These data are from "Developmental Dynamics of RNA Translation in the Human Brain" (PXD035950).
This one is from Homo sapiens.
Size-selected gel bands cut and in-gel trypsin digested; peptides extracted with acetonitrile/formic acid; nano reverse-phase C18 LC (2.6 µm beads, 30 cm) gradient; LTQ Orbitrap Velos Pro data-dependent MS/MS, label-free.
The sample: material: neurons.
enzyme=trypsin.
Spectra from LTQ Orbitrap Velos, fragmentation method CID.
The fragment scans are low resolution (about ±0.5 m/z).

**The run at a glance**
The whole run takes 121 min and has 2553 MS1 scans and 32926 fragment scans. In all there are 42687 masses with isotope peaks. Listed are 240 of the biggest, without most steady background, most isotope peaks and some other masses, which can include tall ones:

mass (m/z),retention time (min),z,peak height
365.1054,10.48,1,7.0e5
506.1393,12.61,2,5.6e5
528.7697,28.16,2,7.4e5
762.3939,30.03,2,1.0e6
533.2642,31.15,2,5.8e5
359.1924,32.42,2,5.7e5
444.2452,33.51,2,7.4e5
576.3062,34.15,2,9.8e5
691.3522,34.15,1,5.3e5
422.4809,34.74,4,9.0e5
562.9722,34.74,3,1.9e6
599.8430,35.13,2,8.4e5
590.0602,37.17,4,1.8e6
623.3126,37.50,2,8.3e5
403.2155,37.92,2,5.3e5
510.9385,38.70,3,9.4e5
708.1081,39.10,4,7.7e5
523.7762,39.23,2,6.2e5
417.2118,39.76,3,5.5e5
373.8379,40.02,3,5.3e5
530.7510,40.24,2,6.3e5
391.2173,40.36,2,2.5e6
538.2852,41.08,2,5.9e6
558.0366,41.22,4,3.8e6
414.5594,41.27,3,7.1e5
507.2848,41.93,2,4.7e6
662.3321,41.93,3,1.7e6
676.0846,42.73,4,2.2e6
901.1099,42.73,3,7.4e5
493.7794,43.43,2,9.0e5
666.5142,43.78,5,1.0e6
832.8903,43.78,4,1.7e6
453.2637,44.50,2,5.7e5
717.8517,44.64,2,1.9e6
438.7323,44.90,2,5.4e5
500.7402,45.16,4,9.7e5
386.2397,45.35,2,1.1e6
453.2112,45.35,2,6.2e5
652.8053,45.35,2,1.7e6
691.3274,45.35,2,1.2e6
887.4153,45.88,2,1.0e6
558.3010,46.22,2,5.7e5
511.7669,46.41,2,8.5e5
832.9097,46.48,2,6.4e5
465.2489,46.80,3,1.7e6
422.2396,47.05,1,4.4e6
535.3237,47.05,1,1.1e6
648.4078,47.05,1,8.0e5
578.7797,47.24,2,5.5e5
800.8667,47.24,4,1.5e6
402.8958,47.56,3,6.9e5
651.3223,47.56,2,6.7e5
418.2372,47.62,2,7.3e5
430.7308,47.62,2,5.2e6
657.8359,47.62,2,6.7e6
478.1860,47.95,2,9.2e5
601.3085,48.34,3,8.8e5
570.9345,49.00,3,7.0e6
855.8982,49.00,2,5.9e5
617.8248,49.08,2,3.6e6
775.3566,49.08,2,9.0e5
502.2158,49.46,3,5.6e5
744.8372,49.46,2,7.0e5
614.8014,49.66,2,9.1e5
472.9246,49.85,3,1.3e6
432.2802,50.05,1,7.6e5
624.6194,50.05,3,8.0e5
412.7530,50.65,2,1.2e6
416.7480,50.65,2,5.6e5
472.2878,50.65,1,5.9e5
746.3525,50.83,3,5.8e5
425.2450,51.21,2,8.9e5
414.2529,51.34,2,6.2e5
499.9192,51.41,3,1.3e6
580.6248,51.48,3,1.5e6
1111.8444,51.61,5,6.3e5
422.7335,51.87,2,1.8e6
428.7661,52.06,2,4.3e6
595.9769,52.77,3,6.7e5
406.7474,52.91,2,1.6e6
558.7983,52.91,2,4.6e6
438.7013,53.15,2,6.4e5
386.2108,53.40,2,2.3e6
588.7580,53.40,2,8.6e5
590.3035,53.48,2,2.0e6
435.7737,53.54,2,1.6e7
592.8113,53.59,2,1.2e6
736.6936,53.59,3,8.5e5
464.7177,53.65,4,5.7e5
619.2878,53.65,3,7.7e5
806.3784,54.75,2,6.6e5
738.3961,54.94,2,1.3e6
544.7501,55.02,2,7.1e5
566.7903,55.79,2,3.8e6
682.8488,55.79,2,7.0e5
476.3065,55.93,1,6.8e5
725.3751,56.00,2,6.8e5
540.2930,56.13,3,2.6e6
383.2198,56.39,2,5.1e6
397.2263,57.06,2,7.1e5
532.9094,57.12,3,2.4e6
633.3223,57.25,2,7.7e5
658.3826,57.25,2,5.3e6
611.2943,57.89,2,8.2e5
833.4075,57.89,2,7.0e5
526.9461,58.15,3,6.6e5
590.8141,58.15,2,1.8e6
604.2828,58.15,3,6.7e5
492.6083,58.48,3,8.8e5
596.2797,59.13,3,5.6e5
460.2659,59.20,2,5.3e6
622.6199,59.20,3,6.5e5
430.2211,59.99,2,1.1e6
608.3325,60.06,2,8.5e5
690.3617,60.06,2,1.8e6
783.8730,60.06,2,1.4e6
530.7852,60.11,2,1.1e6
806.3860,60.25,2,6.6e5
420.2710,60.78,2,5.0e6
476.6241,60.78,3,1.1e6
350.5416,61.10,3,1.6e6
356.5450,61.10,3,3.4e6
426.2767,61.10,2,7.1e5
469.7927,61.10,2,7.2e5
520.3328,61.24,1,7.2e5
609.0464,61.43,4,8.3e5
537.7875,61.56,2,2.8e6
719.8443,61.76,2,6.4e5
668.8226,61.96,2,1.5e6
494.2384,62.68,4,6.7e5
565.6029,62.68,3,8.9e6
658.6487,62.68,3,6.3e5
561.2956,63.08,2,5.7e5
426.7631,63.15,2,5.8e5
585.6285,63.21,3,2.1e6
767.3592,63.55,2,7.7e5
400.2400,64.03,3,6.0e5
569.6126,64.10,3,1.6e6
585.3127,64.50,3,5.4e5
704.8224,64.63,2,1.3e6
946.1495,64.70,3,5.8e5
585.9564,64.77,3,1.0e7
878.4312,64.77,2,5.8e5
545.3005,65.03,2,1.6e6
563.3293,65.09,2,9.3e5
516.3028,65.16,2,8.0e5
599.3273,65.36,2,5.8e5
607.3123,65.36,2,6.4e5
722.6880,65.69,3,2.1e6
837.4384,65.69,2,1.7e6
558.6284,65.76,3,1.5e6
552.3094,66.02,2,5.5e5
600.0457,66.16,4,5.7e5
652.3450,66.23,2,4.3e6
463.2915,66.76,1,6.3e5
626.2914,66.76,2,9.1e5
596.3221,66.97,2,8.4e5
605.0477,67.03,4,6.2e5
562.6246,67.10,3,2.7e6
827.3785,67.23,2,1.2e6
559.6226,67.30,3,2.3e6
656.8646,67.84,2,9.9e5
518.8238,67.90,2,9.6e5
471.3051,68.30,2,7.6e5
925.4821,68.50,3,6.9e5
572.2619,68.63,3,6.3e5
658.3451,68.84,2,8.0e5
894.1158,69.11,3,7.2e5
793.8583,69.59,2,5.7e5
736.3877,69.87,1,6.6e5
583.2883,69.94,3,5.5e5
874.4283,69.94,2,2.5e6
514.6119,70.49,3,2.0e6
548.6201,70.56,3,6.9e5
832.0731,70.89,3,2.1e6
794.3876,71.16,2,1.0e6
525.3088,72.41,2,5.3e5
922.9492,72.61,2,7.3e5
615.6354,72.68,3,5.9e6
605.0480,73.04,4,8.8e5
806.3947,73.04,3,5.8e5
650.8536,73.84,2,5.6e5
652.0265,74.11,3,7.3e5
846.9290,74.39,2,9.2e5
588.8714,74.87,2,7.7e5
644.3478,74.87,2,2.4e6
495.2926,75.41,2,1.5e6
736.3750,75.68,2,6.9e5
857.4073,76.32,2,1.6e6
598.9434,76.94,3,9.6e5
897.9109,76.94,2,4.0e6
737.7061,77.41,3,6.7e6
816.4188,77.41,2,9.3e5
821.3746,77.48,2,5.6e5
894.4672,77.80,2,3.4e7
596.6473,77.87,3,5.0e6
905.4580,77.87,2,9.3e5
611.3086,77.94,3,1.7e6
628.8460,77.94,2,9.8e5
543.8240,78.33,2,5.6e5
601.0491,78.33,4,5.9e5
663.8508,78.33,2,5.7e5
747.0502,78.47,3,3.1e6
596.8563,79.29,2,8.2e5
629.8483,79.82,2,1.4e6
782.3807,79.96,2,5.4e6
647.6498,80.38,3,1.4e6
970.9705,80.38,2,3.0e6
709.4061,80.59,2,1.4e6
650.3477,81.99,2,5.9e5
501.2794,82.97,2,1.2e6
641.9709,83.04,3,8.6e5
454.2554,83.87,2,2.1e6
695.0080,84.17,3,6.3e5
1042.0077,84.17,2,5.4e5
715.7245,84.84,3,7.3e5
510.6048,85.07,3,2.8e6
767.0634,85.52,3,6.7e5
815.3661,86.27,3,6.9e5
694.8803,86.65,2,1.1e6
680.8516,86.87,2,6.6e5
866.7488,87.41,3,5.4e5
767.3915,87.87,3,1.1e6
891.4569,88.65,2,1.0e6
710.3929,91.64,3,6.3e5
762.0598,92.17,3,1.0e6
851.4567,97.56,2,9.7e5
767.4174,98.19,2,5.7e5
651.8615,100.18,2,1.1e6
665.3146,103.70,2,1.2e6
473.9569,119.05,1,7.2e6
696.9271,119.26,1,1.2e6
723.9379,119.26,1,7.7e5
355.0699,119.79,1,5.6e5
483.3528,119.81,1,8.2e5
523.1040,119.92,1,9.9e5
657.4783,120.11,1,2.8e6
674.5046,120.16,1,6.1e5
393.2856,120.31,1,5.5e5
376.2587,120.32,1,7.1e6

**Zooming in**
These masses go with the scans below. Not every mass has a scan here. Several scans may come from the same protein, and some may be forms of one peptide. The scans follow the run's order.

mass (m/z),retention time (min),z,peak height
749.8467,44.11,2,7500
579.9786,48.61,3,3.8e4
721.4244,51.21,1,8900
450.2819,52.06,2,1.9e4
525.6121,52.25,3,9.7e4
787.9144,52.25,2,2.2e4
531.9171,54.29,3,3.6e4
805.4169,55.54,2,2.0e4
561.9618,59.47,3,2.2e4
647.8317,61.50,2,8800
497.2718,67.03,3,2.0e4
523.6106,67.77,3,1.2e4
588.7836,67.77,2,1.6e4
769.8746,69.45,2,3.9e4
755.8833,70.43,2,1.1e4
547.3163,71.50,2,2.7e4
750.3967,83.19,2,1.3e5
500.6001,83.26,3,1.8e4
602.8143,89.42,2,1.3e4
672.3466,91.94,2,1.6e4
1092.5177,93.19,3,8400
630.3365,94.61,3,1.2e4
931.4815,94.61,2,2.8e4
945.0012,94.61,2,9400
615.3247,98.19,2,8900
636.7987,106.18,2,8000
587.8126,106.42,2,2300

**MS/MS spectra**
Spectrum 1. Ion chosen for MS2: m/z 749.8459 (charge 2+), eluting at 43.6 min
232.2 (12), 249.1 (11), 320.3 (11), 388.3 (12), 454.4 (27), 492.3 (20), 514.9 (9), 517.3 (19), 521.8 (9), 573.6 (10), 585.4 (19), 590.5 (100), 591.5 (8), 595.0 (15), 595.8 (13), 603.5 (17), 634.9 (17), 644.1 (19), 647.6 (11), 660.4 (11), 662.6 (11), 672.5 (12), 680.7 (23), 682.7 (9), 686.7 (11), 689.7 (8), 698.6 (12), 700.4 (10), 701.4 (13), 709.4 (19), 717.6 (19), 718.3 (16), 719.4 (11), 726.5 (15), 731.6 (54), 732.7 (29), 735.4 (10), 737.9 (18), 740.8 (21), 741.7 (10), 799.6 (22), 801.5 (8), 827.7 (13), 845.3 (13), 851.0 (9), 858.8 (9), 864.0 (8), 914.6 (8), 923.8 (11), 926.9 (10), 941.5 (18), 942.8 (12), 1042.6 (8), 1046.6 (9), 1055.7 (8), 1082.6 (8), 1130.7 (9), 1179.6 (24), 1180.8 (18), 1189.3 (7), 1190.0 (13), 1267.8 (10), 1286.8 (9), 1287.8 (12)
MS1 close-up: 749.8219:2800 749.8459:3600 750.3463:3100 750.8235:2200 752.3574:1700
Assignments:
| m/z | ion |
|---|---|
| 232.2 | y2+ |
| 388.3 | y4+ |
| 517.3 | y5+ |
| 521.8 | y9++ |
| 644.1 | y11++ |
| 672.5 | b6+ |
| 740.8 | precursor-H2O++ |
| 801.5 | b7-H2O+ |
| 941.5 | y8+ |
| 1042.6 | y9+ |
| 1267.8 | b11+ |
| 1286.8 | y11+ |
First choice: LVDETNM(ox)YEGVGR (0.99)

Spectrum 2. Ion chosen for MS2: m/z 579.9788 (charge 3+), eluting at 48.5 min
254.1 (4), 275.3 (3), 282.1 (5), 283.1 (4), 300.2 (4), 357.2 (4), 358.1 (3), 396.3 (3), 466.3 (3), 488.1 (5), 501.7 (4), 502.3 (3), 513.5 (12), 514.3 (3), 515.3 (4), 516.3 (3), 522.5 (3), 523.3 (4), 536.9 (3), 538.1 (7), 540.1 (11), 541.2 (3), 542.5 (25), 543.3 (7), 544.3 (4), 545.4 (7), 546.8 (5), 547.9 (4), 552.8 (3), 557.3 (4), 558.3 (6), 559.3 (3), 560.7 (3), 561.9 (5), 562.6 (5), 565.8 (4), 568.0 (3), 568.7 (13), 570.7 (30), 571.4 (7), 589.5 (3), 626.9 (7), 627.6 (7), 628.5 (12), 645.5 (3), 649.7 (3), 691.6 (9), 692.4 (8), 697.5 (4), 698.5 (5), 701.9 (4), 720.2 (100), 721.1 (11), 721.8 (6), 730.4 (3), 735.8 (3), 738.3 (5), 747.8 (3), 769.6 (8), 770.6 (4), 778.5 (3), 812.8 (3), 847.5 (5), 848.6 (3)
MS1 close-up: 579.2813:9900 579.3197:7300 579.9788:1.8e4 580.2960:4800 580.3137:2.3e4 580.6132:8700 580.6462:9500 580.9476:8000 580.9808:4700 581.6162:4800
Assignments:
| m/z | ion |
|---|---|
| 275.3 | y2+ |
| 300.2 | b3+ |
| 357.2 | b4+ |
| 540.1 | y10++ |
| 542.5 | y15+++ |
| 691.6 | y12++ |
| 720.2 | y13++ |
First choice: (ac)-ASVGEC(pam)PAPVPVKDKK (0.99)

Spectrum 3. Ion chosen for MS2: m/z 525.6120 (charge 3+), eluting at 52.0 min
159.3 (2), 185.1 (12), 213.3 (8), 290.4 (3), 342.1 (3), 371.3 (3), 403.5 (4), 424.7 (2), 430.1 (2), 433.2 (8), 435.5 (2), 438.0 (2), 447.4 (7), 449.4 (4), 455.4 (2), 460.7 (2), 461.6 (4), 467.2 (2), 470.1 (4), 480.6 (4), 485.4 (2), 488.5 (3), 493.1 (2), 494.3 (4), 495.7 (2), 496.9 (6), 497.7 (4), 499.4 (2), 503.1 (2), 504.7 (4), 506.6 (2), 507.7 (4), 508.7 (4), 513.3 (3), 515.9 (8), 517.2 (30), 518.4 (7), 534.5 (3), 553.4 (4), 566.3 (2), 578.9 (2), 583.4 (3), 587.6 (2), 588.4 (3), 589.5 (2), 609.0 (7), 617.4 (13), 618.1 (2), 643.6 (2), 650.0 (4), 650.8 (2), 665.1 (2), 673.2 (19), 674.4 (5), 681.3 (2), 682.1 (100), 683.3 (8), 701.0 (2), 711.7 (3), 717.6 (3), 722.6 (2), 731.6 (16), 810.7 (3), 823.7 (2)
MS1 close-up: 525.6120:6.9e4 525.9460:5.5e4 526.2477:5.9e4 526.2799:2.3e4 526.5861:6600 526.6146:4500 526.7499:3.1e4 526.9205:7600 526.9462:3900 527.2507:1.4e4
Assignments:
| m/z | ion |
|---|---|
| 185.1 | a2+ |
| 213.3 | b2+ |
| 342.1 | b3+ |
| 470.1 | b4+ |
| 494.3 | b8++ |
| 496.9 | y8++ |
| 517.2 | y4+ |
| 518.4 | y4+ iso1 |
| 553.4 | y9++ |
| 566.3 | b5-NH3+ |
| 583.4 | b5+ |
| 588.4 | y5+ |
| 617.4 | y10++ |
| 673.2 | y11-H2O++ or y11-NH3++ |
| 682.1 | y11++ |
| 701.0 | b12++ |
| 731.6 | y12++ |
First choice: LVEQLKM(ox)EANIDR (0.99)

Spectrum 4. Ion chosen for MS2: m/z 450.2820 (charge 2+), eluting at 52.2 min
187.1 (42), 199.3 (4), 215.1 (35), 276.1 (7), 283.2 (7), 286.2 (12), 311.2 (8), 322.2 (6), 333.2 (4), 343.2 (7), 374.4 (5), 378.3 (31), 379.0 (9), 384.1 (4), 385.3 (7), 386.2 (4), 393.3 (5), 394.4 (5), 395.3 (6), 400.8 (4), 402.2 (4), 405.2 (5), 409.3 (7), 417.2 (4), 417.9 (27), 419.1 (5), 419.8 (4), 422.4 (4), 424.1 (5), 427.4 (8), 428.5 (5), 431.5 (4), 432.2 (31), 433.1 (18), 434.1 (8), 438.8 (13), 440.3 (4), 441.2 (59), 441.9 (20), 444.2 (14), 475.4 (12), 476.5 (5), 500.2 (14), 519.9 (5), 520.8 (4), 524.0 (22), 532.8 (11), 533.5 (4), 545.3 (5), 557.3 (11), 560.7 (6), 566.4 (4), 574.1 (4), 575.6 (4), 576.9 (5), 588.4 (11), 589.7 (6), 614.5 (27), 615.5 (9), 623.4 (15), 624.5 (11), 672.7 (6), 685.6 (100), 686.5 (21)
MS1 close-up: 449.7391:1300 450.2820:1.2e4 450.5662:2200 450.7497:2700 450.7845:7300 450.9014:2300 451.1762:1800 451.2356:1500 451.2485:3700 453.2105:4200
Assignments:
| m/z | ion |
|---|---|
| 187.1 | a2+ |
| 215.1 | y2+ or b2+ |
| 427.4 | b4-NH3+ |
| 441.2 | precursor-H2O++ |
| 444.2 | b4+ |
| 557.3 | y5+ or b5+ |
| 685.6 | y6+ |
| 686.5 | y6+ iso1 |
First choice: LTKTIQVP (0.95)

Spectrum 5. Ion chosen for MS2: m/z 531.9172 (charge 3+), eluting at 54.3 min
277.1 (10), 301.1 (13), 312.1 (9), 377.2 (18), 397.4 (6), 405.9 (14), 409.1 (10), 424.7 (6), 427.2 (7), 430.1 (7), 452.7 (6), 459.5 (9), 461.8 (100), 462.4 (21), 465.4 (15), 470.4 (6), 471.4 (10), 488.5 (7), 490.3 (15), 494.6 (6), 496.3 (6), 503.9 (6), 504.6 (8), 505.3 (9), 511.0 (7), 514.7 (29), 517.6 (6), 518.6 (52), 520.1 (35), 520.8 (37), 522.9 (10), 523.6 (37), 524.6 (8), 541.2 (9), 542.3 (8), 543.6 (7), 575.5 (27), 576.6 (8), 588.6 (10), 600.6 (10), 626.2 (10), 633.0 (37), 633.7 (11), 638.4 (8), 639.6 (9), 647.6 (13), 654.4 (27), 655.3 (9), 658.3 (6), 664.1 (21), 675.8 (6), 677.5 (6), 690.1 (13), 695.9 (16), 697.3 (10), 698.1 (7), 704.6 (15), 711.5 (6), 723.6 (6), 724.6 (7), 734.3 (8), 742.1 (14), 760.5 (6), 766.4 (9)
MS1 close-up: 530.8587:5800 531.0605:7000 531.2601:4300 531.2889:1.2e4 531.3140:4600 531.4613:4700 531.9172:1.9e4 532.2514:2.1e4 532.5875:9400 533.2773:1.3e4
Assignments:
| m/z | ion |
|---|---|
| 312.1 | b3-H2O+ |
| 377.2 | y3+ |
| 427.2 | b4-H2O+ |
| 461.8 | y7++ |
| 490.3 | y4+ |
| 518.6 | y8++ |
| 541.2 | b5-H2O+ |
| 575.5 | y9++ |
| 633.0 | y10++ |
| 697.3 | y11++ |
| 766.4 | y6+ |
First choice: EAEDNIREM(ox)LMAR (0.99)

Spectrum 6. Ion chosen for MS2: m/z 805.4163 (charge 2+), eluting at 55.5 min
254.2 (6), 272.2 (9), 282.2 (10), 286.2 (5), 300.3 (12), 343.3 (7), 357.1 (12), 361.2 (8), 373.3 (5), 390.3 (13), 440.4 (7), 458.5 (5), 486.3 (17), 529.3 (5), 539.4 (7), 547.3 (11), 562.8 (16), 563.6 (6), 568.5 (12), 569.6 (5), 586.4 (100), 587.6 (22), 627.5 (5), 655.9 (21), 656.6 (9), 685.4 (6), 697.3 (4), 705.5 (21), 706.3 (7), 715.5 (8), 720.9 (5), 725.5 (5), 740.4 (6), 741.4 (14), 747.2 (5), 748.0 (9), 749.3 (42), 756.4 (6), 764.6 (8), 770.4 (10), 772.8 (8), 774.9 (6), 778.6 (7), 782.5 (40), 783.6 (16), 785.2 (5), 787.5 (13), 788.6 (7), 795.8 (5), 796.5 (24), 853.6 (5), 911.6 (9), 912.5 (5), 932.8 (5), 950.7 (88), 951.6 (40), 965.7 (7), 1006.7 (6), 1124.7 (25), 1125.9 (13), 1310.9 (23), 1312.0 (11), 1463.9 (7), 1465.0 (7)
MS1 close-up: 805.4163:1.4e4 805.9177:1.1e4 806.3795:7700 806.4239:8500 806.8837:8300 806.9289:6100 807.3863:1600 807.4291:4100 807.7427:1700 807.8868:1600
Against scan 2, this peptide measures about 128.10 Da lighter. Recurring here: that scan's b3+. Shifted by that mass, divided by the ion's charge: that scan's y12++ to 627.5 (y11++ here), y13++ to 655.9 (y12++ here).
Assignments:
| m/z | ion |
|---|---|
| 272.2 | a3+ |
| 282.2 | b3-H2O+ |
| 300.3 | b3+ |
| 373.3 | y3-NH3+ |
| 390.3 | y3+ |
| 486.3 | b5+ |
| 562.8 | y10++ |
| 568.5 | y5-H2O+ |
| 569.6 | y5-H2O+ iso1 |
| 586.4 | y5+ |
| 627.5 | y11++ |
| 655.9 | y12++ |
| 685.4 | y6+ |
| 705.5 | y13++ |
| 749.3 | y14++ |
| 764.6 | y7-H2O+ |
| 782.5 | y7+ |
| 783.6 | y7+ iso1 |
| 796.5 | precursor-H2O++ |
| 853.6 | y8+ |
| 950.7 | y9+ |
| 951.6 | y9+ iso1 |
| 1124.7 | y10+ |
| 1125.9 | y10+ iso1 |
| 1310.9 | y12+ |
| 1312.0 | y12+ iso1 |
| 1463.9 | b14+ |
| 1465.0 | b14+ iso1 |
First choice: (ac)-ASVGEC(pam)PAPVPVKDK (0.99)

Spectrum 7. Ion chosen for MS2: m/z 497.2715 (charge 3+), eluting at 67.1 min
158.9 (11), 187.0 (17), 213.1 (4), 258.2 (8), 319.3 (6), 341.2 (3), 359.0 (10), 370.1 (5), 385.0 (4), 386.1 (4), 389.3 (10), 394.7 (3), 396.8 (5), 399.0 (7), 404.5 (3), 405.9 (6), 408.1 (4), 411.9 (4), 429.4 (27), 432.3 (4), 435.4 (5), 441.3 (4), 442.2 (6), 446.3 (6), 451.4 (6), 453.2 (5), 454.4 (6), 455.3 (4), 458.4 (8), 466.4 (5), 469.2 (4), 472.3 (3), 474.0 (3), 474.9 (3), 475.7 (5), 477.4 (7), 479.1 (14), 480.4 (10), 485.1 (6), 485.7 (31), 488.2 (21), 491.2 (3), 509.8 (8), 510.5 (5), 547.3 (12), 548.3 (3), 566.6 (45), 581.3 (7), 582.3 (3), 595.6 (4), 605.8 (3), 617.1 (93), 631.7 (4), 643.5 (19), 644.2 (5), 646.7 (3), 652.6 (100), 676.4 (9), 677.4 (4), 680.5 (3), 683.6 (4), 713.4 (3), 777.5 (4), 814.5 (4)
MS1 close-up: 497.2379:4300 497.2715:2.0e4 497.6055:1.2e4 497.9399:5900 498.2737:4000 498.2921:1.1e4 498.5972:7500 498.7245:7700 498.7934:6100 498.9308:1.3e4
Assignments:
| m/z | ion |
|---|---|
| 158.9 | a2+ |
| 187.0 | b2+ |
| 258.2 | b3+ |
| 359.0 | b4+ |
| 389.3 | y6++ |
| 429.4 | y11-H2O+++ |
| 472.3 | b5+ |
| 566.6 | y9++ |
| 581.3 | y4+ |
| 617.1 | y10++ |
| 643.5 | y11-H2O++ |
| 652.6 | y11++ |
| 713.4 | b7+ |
First choice: DAATIKLPVDQYR (0.99)

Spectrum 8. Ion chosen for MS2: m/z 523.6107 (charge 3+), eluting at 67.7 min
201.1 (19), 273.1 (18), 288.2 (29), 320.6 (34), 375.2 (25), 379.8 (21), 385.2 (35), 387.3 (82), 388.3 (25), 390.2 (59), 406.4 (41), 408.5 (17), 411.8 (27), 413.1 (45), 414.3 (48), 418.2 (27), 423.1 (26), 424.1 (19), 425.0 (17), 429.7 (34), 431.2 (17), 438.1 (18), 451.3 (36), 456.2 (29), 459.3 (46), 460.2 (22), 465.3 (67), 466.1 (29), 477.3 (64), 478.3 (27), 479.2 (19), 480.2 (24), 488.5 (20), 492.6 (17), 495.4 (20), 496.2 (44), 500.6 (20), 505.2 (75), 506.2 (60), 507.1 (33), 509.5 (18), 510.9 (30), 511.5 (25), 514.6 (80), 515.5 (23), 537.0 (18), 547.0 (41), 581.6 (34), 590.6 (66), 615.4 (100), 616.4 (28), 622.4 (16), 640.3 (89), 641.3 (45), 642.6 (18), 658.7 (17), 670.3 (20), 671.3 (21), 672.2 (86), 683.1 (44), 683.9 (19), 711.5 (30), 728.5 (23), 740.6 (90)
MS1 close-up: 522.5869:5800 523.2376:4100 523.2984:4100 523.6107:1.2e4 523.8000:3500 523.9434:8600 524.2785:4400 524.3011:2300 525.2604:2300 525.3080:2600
Assignments:
| m/z | ion |
|---|---|
| 390.2 | y4+ |
| 413.1 | y8++ |
| 429.7 | b8++ |
| 456.2 | y9++ or b9-H2O++ |
| 465.3 | b9++ |
| 477.3 | y5+ |
| 478.3 | y5+ iso1 |
| 547.0 | b10++ |
| 590.6 | b11++ |
| 640.3 | y6+ |
| 641.3 | y6+ iso1 |
| 683.1 | b13++ |
| 711.5 | y7+ |
| 740.6 | b14++ |
First choice: TKLDLSSLAYSGKDA (0.99)

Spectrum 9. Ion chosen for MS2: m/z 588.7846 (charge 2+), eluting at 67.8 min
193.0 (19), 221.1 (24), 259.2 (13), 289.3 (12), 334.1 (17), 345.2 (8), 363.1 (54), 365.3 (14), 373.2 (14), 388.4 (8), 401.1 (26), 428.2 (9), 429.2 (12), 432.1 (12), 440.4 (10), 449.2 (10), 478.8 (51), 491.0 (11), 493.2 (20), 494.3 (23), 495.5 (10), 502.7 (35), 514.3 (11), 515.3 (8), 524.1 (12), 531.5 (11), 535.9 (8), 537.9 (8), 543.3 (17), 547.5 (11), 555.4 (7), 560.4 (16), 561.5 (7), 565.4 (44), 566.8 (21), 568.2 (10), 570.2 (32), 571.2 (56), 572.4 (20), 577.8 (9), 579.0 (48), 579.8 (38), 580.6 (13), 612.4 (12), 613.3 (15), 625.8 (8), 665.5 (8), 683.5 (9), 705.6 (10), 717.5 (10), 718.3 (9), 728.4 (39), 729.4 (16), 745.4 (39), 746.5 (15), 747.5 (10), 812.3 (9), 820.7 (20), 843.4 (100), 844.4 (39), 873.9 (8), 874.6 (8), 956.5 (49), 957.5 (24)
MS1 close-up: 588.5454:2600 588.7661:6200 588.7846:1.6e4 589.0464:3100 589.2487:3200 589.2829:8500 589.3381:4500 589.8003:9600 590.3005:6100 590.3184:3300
Assignments:
| m/z | ion |
|---|---|
| 221.1 | b2+ |
| 365.3 | y3+ |
| 449.2 | b4+ |
| 478.8 | y8++ |
| 494.3 | y4+ |
| 560.4 | y9++ |
| 565.4 | y5+ |
| 612.4 | b5+ |
| 728.4 | y6+ |
| 729.4 | y6+ iso1 |
| 812.3 | b7+ |
| 843.4 | y7+ |
| 844.4 | y7+ iso1 |
| 956.5 | y8+ |
| 957.5 | y8+ iso1 |
First choice: GYIDYAEFAK (0.99)

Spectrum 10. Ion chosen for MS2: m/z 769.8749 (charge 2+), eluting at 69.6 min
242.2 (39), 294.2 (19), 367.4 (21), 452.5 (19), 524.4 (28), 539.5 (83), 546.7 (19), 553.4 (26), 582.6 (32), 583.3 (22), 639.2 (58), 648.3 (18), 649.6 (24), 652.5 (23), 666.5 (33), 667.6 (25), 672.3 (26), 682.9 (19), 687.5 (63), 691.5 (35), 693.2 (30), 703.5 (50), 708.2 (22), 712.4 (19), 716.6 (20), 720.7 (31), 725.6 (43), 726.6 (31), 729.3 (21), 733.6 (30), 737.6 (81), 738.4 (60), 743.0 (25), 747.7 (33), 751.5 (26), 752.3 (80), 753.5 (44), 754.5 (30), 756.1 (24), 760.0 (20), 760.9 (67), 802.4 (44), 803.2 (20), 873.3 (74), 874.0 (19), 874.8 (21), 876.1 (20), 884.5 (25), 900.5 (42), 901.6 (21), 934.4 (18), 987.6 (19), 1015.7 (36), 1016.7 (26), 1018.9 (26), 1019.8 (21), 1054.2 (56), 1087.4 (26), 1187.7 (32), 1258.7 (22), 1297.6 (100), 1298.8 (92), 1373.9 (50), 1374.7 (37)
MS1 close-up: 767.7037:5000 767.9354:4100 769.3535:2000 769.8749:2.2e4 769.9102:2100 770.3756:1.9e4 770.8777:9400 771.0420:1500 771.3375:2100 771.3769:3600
Assignments:
| m/z | ion |
|---|---|
| 242.2 | b2+ |
| 452.5 | b4+ |
| 524.4 | y5+ |
| 553.4 | b5+ |
| 639.2 | y6+ |
| 649.6 | b6-NH3+ |
| 666.5 | b6+ |
| 687.5 | b13++ |
| 737.6 | b7+ |
| 760.9 | precursor-H2O++ |
| 802.4 | y7+ |
| 873.3 | y8+ |
| 900.5 | b8+ |
| 901.6 | b8+ iso1 |
| 987.6 | a9+ |
| 1015.7 | b9+ |
| 1016.7 | b9+ iso1 |
| 1087.4 | y10+ |
| 1187.7 | b11+ |
| 1258.7 | b12+ |
| 1297.6 | y12+ |
| 1298.8 | y12+ iso1 |
| 1373.9 | b13+ |
| 1374.7 | b13+ iso1 |
First choice: LKPLTLAYDGDADM(ox) (0.99)

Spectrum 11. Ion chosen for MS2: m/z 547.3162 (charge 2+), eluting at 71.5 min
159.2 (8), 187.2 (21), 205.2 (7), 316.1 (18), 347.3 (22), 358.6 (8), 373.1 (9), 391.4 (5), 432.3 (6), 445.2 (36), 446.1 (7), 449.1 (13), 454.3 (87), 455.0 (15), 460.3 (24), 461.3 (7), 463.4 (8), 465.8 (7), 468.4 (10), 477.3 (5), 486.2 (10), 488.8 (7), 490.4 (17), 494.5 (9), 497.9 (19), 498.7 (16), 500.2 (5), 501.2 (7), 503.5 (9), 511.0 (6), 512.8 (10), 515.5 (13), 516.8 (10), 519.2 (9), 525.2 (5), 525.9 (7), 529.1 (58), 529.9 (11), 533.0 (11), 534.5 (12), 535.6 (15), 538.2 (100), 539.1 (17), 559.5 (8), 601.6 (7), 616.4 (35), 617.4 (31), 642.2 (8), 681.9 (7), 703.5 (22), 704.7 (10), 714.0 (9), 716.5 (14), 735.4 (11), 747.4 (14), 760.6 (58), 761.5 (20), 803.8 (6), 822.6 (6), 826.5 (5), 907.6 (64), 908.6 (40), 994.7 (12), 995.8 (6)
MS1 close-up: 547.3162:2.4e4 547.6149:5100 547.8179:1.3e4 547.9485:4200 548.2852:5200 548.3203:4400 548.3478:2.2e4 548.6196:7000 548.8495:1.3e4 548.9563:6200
Assignments:
| m/z | ion |
|---|---|
| 159.2 | a2+ |
| 187.2 | b2+ |
| 316.1 | b3-H2O+ |
| 347.3 | y3+ |
| 391.4 | b4+ |
| 454.3 | y9++ |
| 460.3 | y4+ or b5-H2O+ |
| 488.8 | y10-H2O++ |
| 497.9 | y10++ |
| 538.2 | precursor-H2O++ |
| 559.5 | y5+ |
| 616.4 | y6+ |
| 703.5 | y7+ |
| 747.4 | b8+ |
| 760.6 | y8+ |
| 761.5 | y8+ iso1 |
| 907.6 | y9+ |
| 908.6 | y9+ iso1 |
| 994.7 | y10+ |
| 995.8 | y10+ iso1 |
First choice: VSFGSGVLTVK (0.99)

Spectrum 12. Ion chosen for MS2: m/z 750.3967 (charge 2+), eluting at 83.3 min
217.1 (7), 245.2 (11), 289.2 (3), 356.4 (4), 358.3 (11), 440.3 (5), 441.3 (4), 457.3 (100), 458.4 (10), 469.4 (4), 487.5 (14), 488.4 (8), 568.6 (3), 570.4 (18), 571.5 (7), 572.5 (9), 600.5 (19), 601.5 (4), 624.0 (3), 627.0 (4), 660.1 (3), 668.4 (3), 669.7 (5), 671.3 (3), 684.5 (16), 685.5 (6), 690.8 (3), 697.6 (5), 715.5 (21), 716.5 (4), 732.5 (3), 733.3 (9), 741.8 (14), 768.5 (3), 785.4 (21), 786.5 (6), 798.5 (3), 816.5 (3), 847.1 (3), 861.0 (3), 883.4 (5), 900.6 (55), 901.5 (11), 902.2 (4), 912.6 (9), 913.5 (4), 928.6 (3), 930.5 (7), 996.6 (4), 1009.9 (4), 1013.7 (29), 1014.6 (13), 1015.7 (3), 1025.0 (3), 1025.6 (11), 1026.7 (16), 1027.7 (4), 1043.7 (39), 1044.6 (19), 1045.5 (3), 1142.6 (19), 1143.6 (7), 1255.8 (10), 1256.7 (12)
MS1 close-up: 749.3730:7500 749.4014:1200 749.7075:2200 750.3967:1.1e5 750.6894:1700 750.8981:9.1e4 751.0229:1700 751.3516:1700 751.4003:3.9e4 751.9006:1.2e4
Assignments:
| m/z | ion |
|---|---|
| 217.1 | a2+ |
| 245.2 | b2+ |
| 289.2 | y2+ |
| 358.3 | b3+ |
| 440.3 | y4-NH3+ |
| 457.3 | y4+ |
| 458.4 | y4+ iso1 |
| 469.4 | b4-H2O+ |
| 487.5 | b4+ |
| 570.4 | y5+ |
| 571.5 | y5+ iso1 |
| 572.5 | a5+ |
| 600.5 | b5+ |
| 601.5 | b5+ iso1 |
| 684.5 | y6+ |
| 685.5 | y6+ iso1 |
| 697.6 | b6-H2O+ |
| 715.5 | b6+ |
| 716.5 | b6+ iso1 |
| 768.5 | y7-NH3+ |
| 785.4 | y7+ |
| 786.5 | y7+ iso1 |
| 798.5 | b7-H2O+ |
| 816.5 | b7+ |
| 883.4 | y8-NH3+ |
| 900.6 | y8+ |
| 901.5 | y8+ iso1 |
| 912.6 | b8-H2O+ |
| 930.5 | b8+ |
| 996.6 | y9-NH3+ |
| 1013.7 | y9+ |
| 1014.6 | y9+ iso1 |
| 1025.6 | b9-H2O+ |
| 1026.7 | b9-NH3+ |
| 1027.7 | b9-NH3+ iso1 |
| 1043.7 | b9+ |
| 1044.6 | b9+ iso1 |
| 1142.6 | y10+ |
| 1143.6 | y10+ iso1 |
| 1255.8 | y11+ |
First choice: PFLELDTNLPANR (0.99)

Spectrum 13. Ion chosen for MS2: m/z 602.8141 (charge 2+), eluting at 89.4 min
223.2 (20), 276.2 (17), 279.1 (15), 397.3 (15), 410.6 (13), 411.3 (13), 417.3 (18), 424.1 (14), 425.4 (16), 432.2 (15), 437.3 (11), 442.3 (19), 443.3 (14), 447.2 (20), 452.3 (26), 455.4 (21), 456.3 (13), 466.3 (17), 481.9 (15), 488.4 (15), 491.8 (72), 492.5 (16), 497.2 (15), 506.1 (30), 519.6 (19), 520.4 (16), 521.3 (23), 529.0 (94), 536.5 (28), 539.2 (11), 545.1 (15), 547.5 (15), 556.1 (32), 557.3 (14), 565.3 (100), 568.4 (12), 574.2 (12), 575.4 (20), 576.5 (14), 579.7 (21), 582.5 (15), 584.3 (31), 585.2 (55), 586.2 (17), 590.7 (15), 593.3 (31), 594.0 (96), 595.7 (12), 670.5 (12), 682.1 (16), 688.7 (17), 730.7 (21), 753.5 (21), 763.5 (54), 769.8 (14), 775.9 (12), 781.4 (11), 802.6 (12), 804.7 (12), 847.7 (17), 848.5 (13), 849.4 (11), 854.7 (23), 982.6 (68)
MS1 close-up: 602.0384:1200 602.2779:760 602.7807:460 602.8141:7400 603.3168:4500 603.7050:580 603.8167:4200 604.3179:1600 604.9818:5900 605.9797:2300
Assignments:
| m/z | ion |
|---|---|
| 223.2 | y2+ |
| 276.2 | y3-H2O+ |
| 442.3 | b4+ |
| 452.3 | y5+ |
| 521.3 | b5-H2O+ |
| 565.3 | y6+ |
| 594.0 | precursor-H2O++ |
| 753.5 | b7+ |
| 763.5 | y8+ |
| 854.7 | b8+ |
| 982.6 | b10+ |
First choice: QVDVPTLTGAFG (0.99)

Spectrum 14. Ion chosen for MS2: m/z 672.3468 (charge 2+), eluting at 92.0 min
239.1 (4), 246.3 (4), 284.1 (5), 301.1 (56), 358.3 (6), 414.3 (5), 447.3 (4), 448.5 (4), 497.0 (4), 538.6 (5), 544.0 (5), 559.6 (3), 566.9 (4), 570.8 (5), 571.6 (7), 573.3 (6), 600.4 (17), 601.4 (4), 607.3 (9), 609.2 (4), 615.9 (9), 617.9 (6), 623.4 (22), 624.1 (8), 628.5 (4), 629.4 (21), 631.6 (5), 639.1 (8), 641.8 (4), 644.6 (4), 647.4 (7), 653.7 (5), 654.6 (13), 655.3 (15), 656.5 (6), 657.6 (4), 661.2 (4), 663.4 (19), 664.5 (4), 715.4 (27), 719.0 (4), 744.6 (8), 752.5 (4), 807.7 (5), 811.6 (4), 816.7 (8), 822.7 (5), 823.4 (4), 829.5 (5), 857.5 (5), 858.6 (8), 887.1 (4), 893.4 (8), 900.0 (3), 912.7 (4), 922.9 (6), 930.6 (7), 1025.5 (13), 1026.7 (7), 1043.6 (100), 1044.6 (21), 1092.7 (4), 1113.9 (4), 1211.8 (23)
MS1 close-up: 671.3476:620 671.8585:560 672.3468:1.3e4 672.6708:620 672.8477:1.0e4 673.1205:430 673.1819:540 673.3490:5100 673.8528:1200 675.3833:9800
Relative to scan 12, the neutral mass is about 156.10 Da lighter. Recurring here: scan 12's b3+, b5+, b6+, b7+, b8+ and b9+. Moved by the same mass: scan 12's y4+ to 301.1 (y3+ here), y5+ to 414.3 (y4+ here), y7+ to 629.4 (y6+ here), y8+ to 744.6 (y7+ here), y9+ to 857.5 (y8+ here).
Assignments:
| m/z | ion |
|---|---|
| 301.1 | y3+ |
| 358.3 | b3+ |
| 414.3 | y4+ |
| 600.4 | b5+ |
| 601.4 | b5+ iso1 |
| 629.4 | y6+ |
| 663.4 | precursor-H2O++ |
| 715.4 | b6+ |
| 744.6 | y7+ |
| 816.7 | b7+ |
| 857.5 | y8+ |
| 930.6 | b8+ |
| 1025.5 | b9-H2O+ |
| 1043.6 | b9+ |
| 1044.6 | b9+ iso1 |
| 1211.8 | b11+ |
First choice: PFLELDTNLPAN (0.99)

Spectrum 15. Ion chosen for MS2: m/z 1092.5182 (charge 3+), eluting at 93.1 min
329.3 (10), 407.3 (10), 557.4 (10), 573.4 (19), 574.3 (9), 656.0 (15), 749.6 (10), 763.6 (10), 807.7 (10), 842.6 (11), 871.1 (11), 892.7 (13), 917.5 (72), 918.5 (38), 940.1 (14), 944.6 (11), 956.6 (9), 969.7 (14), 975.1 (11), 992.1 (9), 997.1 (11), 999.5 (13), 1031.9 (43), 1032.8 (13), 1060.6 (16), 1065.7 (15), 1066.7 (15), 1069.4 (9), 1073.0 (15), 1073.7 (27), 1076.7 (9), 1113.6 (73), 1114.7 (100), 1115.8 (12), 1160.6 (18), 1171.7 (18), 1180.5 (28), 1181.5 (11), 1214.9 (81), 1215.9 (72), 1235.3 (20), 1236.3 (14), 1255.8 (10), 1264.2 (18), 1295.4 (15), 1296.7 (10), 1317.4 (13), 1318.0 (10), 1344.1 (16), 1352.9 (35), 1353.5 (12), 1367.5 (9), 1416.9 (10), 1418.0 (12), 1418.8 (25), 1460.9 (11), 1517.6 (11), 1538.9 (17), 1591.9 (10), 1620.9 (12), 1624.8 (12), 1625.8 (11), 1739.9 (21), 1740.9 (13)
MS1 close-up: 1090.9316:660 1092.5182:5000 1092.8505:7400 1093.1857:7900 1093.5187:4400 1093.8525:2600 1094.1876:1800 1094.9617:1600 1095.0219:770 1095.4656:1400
Assignments:
| m/z | ion |
|---|---|
| 329.3 | b4+ |
| 557.4 | y10++ |
| 573.4 | b6+ |
| 574.3 | b6+ iso1 |
| 749.6 | y6+ |
| 917.5 | y8+ |
| 975.1 | b18++ |
| 999.5 | y9-NH3+ |
| 1031.9 | b19++ |
| 1073.0 | b20-H2O++ |
| 1113.6 | y10+ |
| 1180.5 | b22++ |
| 1214.9 | y11+ |
| 1215.9 | y11+ iso1 |
| 1235.3 | y22++ |
| 1264.2 | b24++ |
| 1418.0 | y25++ |
First choice: AAADLMAYC(triox)EAHAKEDPLLTPVPASENPFR (0.35) or anything else (0.65)

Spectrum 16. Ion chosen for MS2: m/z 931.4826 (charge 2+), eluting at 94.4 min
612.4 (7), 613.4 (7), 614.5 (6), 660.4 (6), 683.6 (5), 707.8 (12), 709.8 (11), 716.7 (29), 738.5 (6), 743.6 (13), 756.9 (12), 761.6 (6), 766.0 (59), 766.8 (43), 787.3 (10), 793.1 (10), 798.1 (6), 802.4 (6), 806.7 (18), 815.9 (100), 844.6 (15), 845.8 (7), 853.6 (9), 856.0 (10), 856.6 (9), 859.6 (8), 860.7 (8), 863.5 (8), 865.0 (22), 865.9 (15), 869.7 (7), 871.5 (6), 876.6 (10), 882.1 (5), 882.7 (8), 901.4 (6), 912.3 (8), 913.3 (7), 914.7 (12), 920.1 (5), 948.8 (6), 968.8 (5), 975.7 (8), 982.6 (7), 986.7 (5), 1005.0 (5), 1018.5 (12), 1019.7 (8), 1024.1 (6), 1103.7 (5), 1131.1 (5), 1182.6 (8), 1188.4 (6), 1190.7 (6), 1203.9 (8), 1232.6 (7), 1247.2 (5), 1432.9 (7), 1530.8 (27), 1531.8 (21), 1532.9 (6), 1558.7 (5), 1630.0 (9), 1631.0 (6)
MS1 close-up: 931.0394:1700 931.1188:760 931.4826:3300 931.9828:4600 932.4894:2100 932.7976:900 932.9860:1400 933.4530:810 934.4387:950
Assignments:
| m/z | ion |
|---|---|
| 716.7 | b14++ |
| 743.6 | b7-H2O+ |
| 761.6 | b7+ |
| 766.0 | b15++ |
| 787.3 | y7+ |
| 815.9 | b16++ |
| 844.6 | y8+ |
| 845.8 | y8+ iso1 |
| 859.6 | b8-NH3+ |
| 865.0 | b17++ |
| 876.6 | b8+ |
| 986.7 | y10+ |
| 1018.5 | b10+ |
| 1190.7 | b12+ |
| 1530.8 | b15+ |
| 1531.8 | b15+ iso1 |
| 1630.0 | b16+ |
| 1631.0 | b16+ iso1 |
First choice: TAFQEALDAAGDKLVVVD (0.99)

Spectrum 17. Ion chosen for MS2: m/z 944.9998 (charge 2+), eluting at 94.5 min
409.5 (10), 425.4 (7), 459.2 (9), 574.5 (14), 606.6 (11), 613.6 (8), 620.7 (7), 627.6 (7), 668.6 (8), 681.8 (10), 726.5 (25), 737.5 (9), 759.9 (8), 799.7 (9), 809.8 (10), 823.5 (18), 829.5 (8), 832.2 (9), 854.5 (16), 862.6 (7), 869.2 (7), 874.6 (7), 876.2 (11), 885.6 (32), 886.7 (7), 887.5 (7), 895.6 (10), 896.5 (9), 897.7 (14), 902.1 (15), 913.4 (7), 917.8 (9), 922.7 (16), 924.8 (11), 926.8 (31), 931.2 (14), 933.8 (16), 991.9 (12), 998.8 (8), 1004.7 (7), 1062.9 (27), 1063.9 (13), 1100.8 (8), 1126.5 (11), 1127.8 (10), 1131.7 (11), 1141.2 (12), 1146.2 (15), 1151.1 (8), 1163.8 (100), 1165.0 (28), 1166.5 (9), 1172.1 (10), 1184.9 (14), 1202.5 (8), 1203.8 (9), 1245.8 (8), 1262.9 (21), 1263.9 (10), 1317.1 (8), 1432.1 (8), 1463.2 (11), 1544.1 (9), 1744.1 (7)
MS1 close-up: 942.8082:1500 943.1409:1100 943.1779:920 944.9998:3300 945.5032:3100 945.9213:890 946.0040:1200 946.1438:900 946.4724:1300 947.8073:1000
Assignments:
| m/z | ion |
|---|---|
| 574.5 | y6+ |
| 627.6 | b6+ |
| 726.5 | b7+ |
| 799.7 | a8+ |
| 832.2 | y16++ |
| 922.7 | b9-H2O+ |
| 1163.8 | y11+ |
| 1245.8 | y12-NH3+ |
| 1262.9 | y12+ |
| 1263.9 | y12+ iso1 |
First choice: LLAEEAVTLDM(ox)LDLGAAK (0.99)

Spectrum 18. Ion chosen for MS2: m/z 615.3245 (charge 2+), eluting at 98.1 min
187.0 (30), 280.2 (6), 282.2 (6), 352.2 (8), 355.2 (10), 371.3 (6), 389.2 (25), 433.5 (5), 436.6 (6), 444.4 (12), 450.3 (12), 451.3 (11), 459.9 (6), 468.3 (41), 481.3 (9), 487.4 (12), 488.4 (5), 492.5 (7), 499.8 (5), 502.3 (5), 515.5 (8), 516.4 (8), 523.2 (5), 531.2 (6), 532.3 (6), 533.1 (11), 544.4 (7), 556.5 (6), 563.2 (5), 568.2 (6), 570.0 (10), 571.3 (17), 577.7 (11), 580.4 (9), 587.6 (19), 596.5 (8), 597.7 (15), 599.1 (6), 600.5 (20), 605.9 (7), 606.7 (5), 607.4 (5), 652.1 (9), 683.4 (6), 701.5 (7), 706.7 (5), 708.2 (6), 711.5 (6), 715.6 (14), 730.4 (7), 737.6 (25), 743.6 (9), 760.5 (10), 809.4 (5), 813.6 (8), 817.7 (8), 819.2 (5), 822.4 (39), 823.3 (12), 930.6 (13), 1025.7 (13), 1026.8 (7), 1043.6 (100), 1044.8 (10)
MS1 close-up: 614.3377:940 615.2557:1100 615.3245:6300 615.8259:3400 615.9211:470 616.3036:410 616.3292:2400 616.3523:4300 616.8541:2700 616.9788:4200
Against scan 14, the neutral mass is about 114.04 Da lighter. Shared peaks include that scan's b5+, b6+, b8+ and b9+. Moved by the same mass: that scan's y3+ to 187.0 (y2+ here), y6+ to 515.5 (y5+ here), y8+ to 743.6 (y7+ here).
Assignments:
| m/z | ion |
|---|---|
| 187.0 | y2+ |
| 282.2 | y3-H2O+ |
| 487.4 | b4+ |
| 515.5 | y5+ |
| 600.5 | b5+ |
| 715.6 | b6+ |
| 743.6 | y7+ |
| 930.6 | b8+ |
| 1025.7 | b9-H2O+ |
| 1043.6 | b9+ |
| 1044.8 | b9+ iso1 |
First choice: PFLELDTNLPA (0.98)

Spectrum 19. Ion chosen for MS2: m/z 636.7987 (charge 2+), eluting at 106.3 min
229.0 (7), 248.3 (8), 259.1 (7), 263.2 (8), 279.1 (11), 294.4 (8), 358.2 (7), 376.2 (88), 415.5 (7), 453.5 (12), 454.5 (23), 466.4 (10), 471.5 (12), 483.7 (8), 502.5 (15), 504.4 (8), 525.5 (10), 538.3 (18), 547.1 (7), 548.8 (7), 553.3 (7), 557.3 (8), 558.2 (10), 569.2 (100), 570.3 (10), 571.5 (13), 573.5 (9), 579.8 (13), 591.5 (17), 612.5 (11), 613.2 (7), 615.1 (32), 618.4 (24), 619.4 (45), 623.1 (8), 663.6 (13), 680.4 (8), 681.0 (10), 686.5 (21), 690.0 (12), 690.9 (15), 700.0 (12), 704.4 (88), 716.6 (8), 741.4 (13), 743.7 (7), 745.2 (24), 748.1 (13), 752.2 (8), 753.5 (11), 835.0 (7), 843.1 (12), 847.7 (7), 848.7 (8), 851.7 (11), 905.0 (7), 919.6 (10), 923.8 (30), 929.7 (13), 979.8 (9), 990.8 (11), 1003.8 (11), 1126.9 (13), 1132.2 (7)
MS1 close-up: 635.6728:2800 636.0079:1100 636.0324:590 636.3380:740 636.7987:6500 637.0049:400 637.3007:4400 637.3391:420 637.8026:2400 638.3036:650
Assignments:
| m/z | ion |
|---|---|
| 263.2 | b2+ |
| 294.4 | y2+ |
| 569.2 | y5+ |
| 570.3 | y5+ iso1 |
| 573.5 | b6-H2O+ |
| 591.5 | b6+ |
| 686.5 | b7-H2O+ |
| 704.4 | b7+ |
| 851.7 | b8+ |
| 923.8 | y9+ |
| 979.8 | b10+ |
| 1126.9 | b11+ |
First choice: DFSPSGIFGAFQ (0.95)

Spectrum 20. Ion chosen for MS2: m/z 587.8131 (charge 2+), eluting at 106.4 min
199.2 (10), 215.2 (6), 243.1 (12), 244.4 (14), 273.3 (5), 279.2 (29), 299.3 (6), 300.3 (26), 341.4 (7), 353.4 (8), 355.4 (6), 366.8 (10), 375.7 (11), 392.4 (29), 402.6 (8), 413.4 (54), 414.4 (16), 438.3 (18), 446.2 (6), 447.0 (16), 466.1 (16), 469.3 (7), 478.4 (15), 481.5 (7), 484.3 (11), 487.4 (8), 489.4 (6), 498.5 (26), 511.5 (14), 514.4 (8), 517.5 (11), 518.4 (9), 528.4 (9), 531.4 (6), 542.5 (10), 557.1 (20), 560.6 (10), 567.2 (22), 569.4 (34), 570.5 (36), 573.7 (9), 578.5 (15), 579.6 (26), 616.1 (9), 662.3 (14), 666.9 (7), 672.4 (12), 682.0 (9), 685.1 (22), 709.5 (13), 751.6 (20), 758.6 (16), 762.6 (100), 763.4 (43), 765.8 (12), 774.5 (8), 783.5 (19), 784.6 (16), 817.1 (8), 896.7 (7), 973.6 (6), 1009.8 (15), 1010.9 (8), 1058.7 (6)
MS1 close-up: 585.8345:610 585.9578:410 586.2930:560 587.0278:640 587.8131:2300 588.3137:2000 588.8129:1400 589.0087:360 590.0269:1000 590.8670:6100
Assignments:
| m/z | ion |
|---|---|
| 279.2 | y2+ |
| 300.3 | b3+ |
| 392.4 | y3+ |
| 413.4 | b4+ |
| 414.4 | b4+ iso1 |
| 578.5 | y4+ |
| 762.6 | y6+ |
| 763.4 | y6+ iso1 |
| 783.5 | b7+ |
| 896.7 | b8+ |
| 1009.8 | b9+ |
| 1010.9 | b9+ iso1 |
First choice: LGELPSWILM(ox) (0.99)

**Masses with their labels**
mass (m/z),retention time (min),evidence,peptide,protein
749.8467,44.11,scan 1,LVDETNM(ox)YEGVGR,PFDN1
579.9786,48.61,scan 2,(ac)-ASVGEC(pam)PAPVPVKDKK,ATP5MF
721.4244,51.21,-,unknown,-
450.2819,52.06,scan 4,LTKTIQVP,POLDIP3
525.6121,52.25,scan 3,LVEQLKM(ox)EANIDR,GNG2
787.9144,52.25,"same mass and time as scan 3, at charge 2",LVEQLKM(ox)EANIDR,GNG2
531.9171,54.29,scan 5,EAEDNIREM(ox)LMAR,PFDN1
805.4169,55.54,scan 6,(ac)-ASVGEC(pam)PAPVPVKDK,ATP5MF
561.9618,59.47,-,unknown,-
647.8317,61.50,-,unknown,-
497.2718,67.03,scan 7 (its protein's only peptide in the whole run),DAATIKLPVDQYR,TRIQK (rests on one peptide)
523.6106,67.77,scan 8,TKLDLSSLAYSGKDA,FXN
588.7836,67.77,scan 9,GYIDYAEFAK,MCFD2
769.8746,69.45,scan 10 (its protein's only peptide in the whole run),LKPLTLAYDGDADM(ox),THSD7A (rests on one peptide)
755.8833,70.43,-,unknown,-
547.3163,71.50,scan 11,VSFGSGVLTVK,FXN
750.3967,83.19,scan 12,PFLELDTNLPANR,DDT (or a close relative)
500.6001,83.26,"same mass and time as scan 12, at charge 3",PFLELDTNLPANR,DDT (or a close relative)
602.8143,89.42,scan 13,QVDVPTLTGAFG,ATP5F1D
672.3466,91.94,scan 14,PFLELDTNLPAN,DDT (or a close relative)
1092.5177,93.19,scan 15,AAADLMAYC(triox)EAHAKEDPLLTPVPASENPFR (only a guess),"GNG2, if the peptide is right"
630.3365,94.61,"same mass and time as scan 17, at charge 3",LLAEEAVTLDM(ox)LDLGAAK,ATP5F1D
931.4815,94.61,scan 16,TAFQEALDAAGDKLVVVD,TXN
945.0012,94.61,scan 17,LLAEEAVTLDM(ox)LDLGAAK,ATP5F1D
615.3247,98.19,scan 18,PFLELDTNLPA,DDT (or a close relative)
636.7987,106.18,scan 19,DFSPSGIFGAFQ,ATP5MF
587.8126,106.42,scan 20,LGELPSWILM(ox),ATP5MF

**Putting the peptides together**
- Scans 1 and 5: 2 peptides of Prefoldin subunit 1 (PFDN1, O60925). These scans cover residues 54-66 and 107-119 of its 122 residues.
- Scans 2, 6, 19 and 20: 4 peptides of ATP synthase F(0) complex subunit f, mitochondrial (ATP5MF, P56134). These scans cover residues 2-17, 23-32 and 34-45 of its 94 residues.
- Scans 8 and 11: 2 peptides of Frataxin, mitochondrial (FXN, Q16595). These scans cover residues 125-135 and 196-210 of its 210 residues.
- Scans 12, 14 and 18: 3 peptides of D-dopachrome decarboxylase (DDT, P30046). These scans cover residues 2-14 of its 118 residues. Each could also come from a close relative.
- Scans 13 and 17: 2 peptides of ATP synthase F(1) complex subunit delta, mitochondrial (ATP5F1D, P30049). These scans cover residues 57-68 and 114-131 of its 168 residues.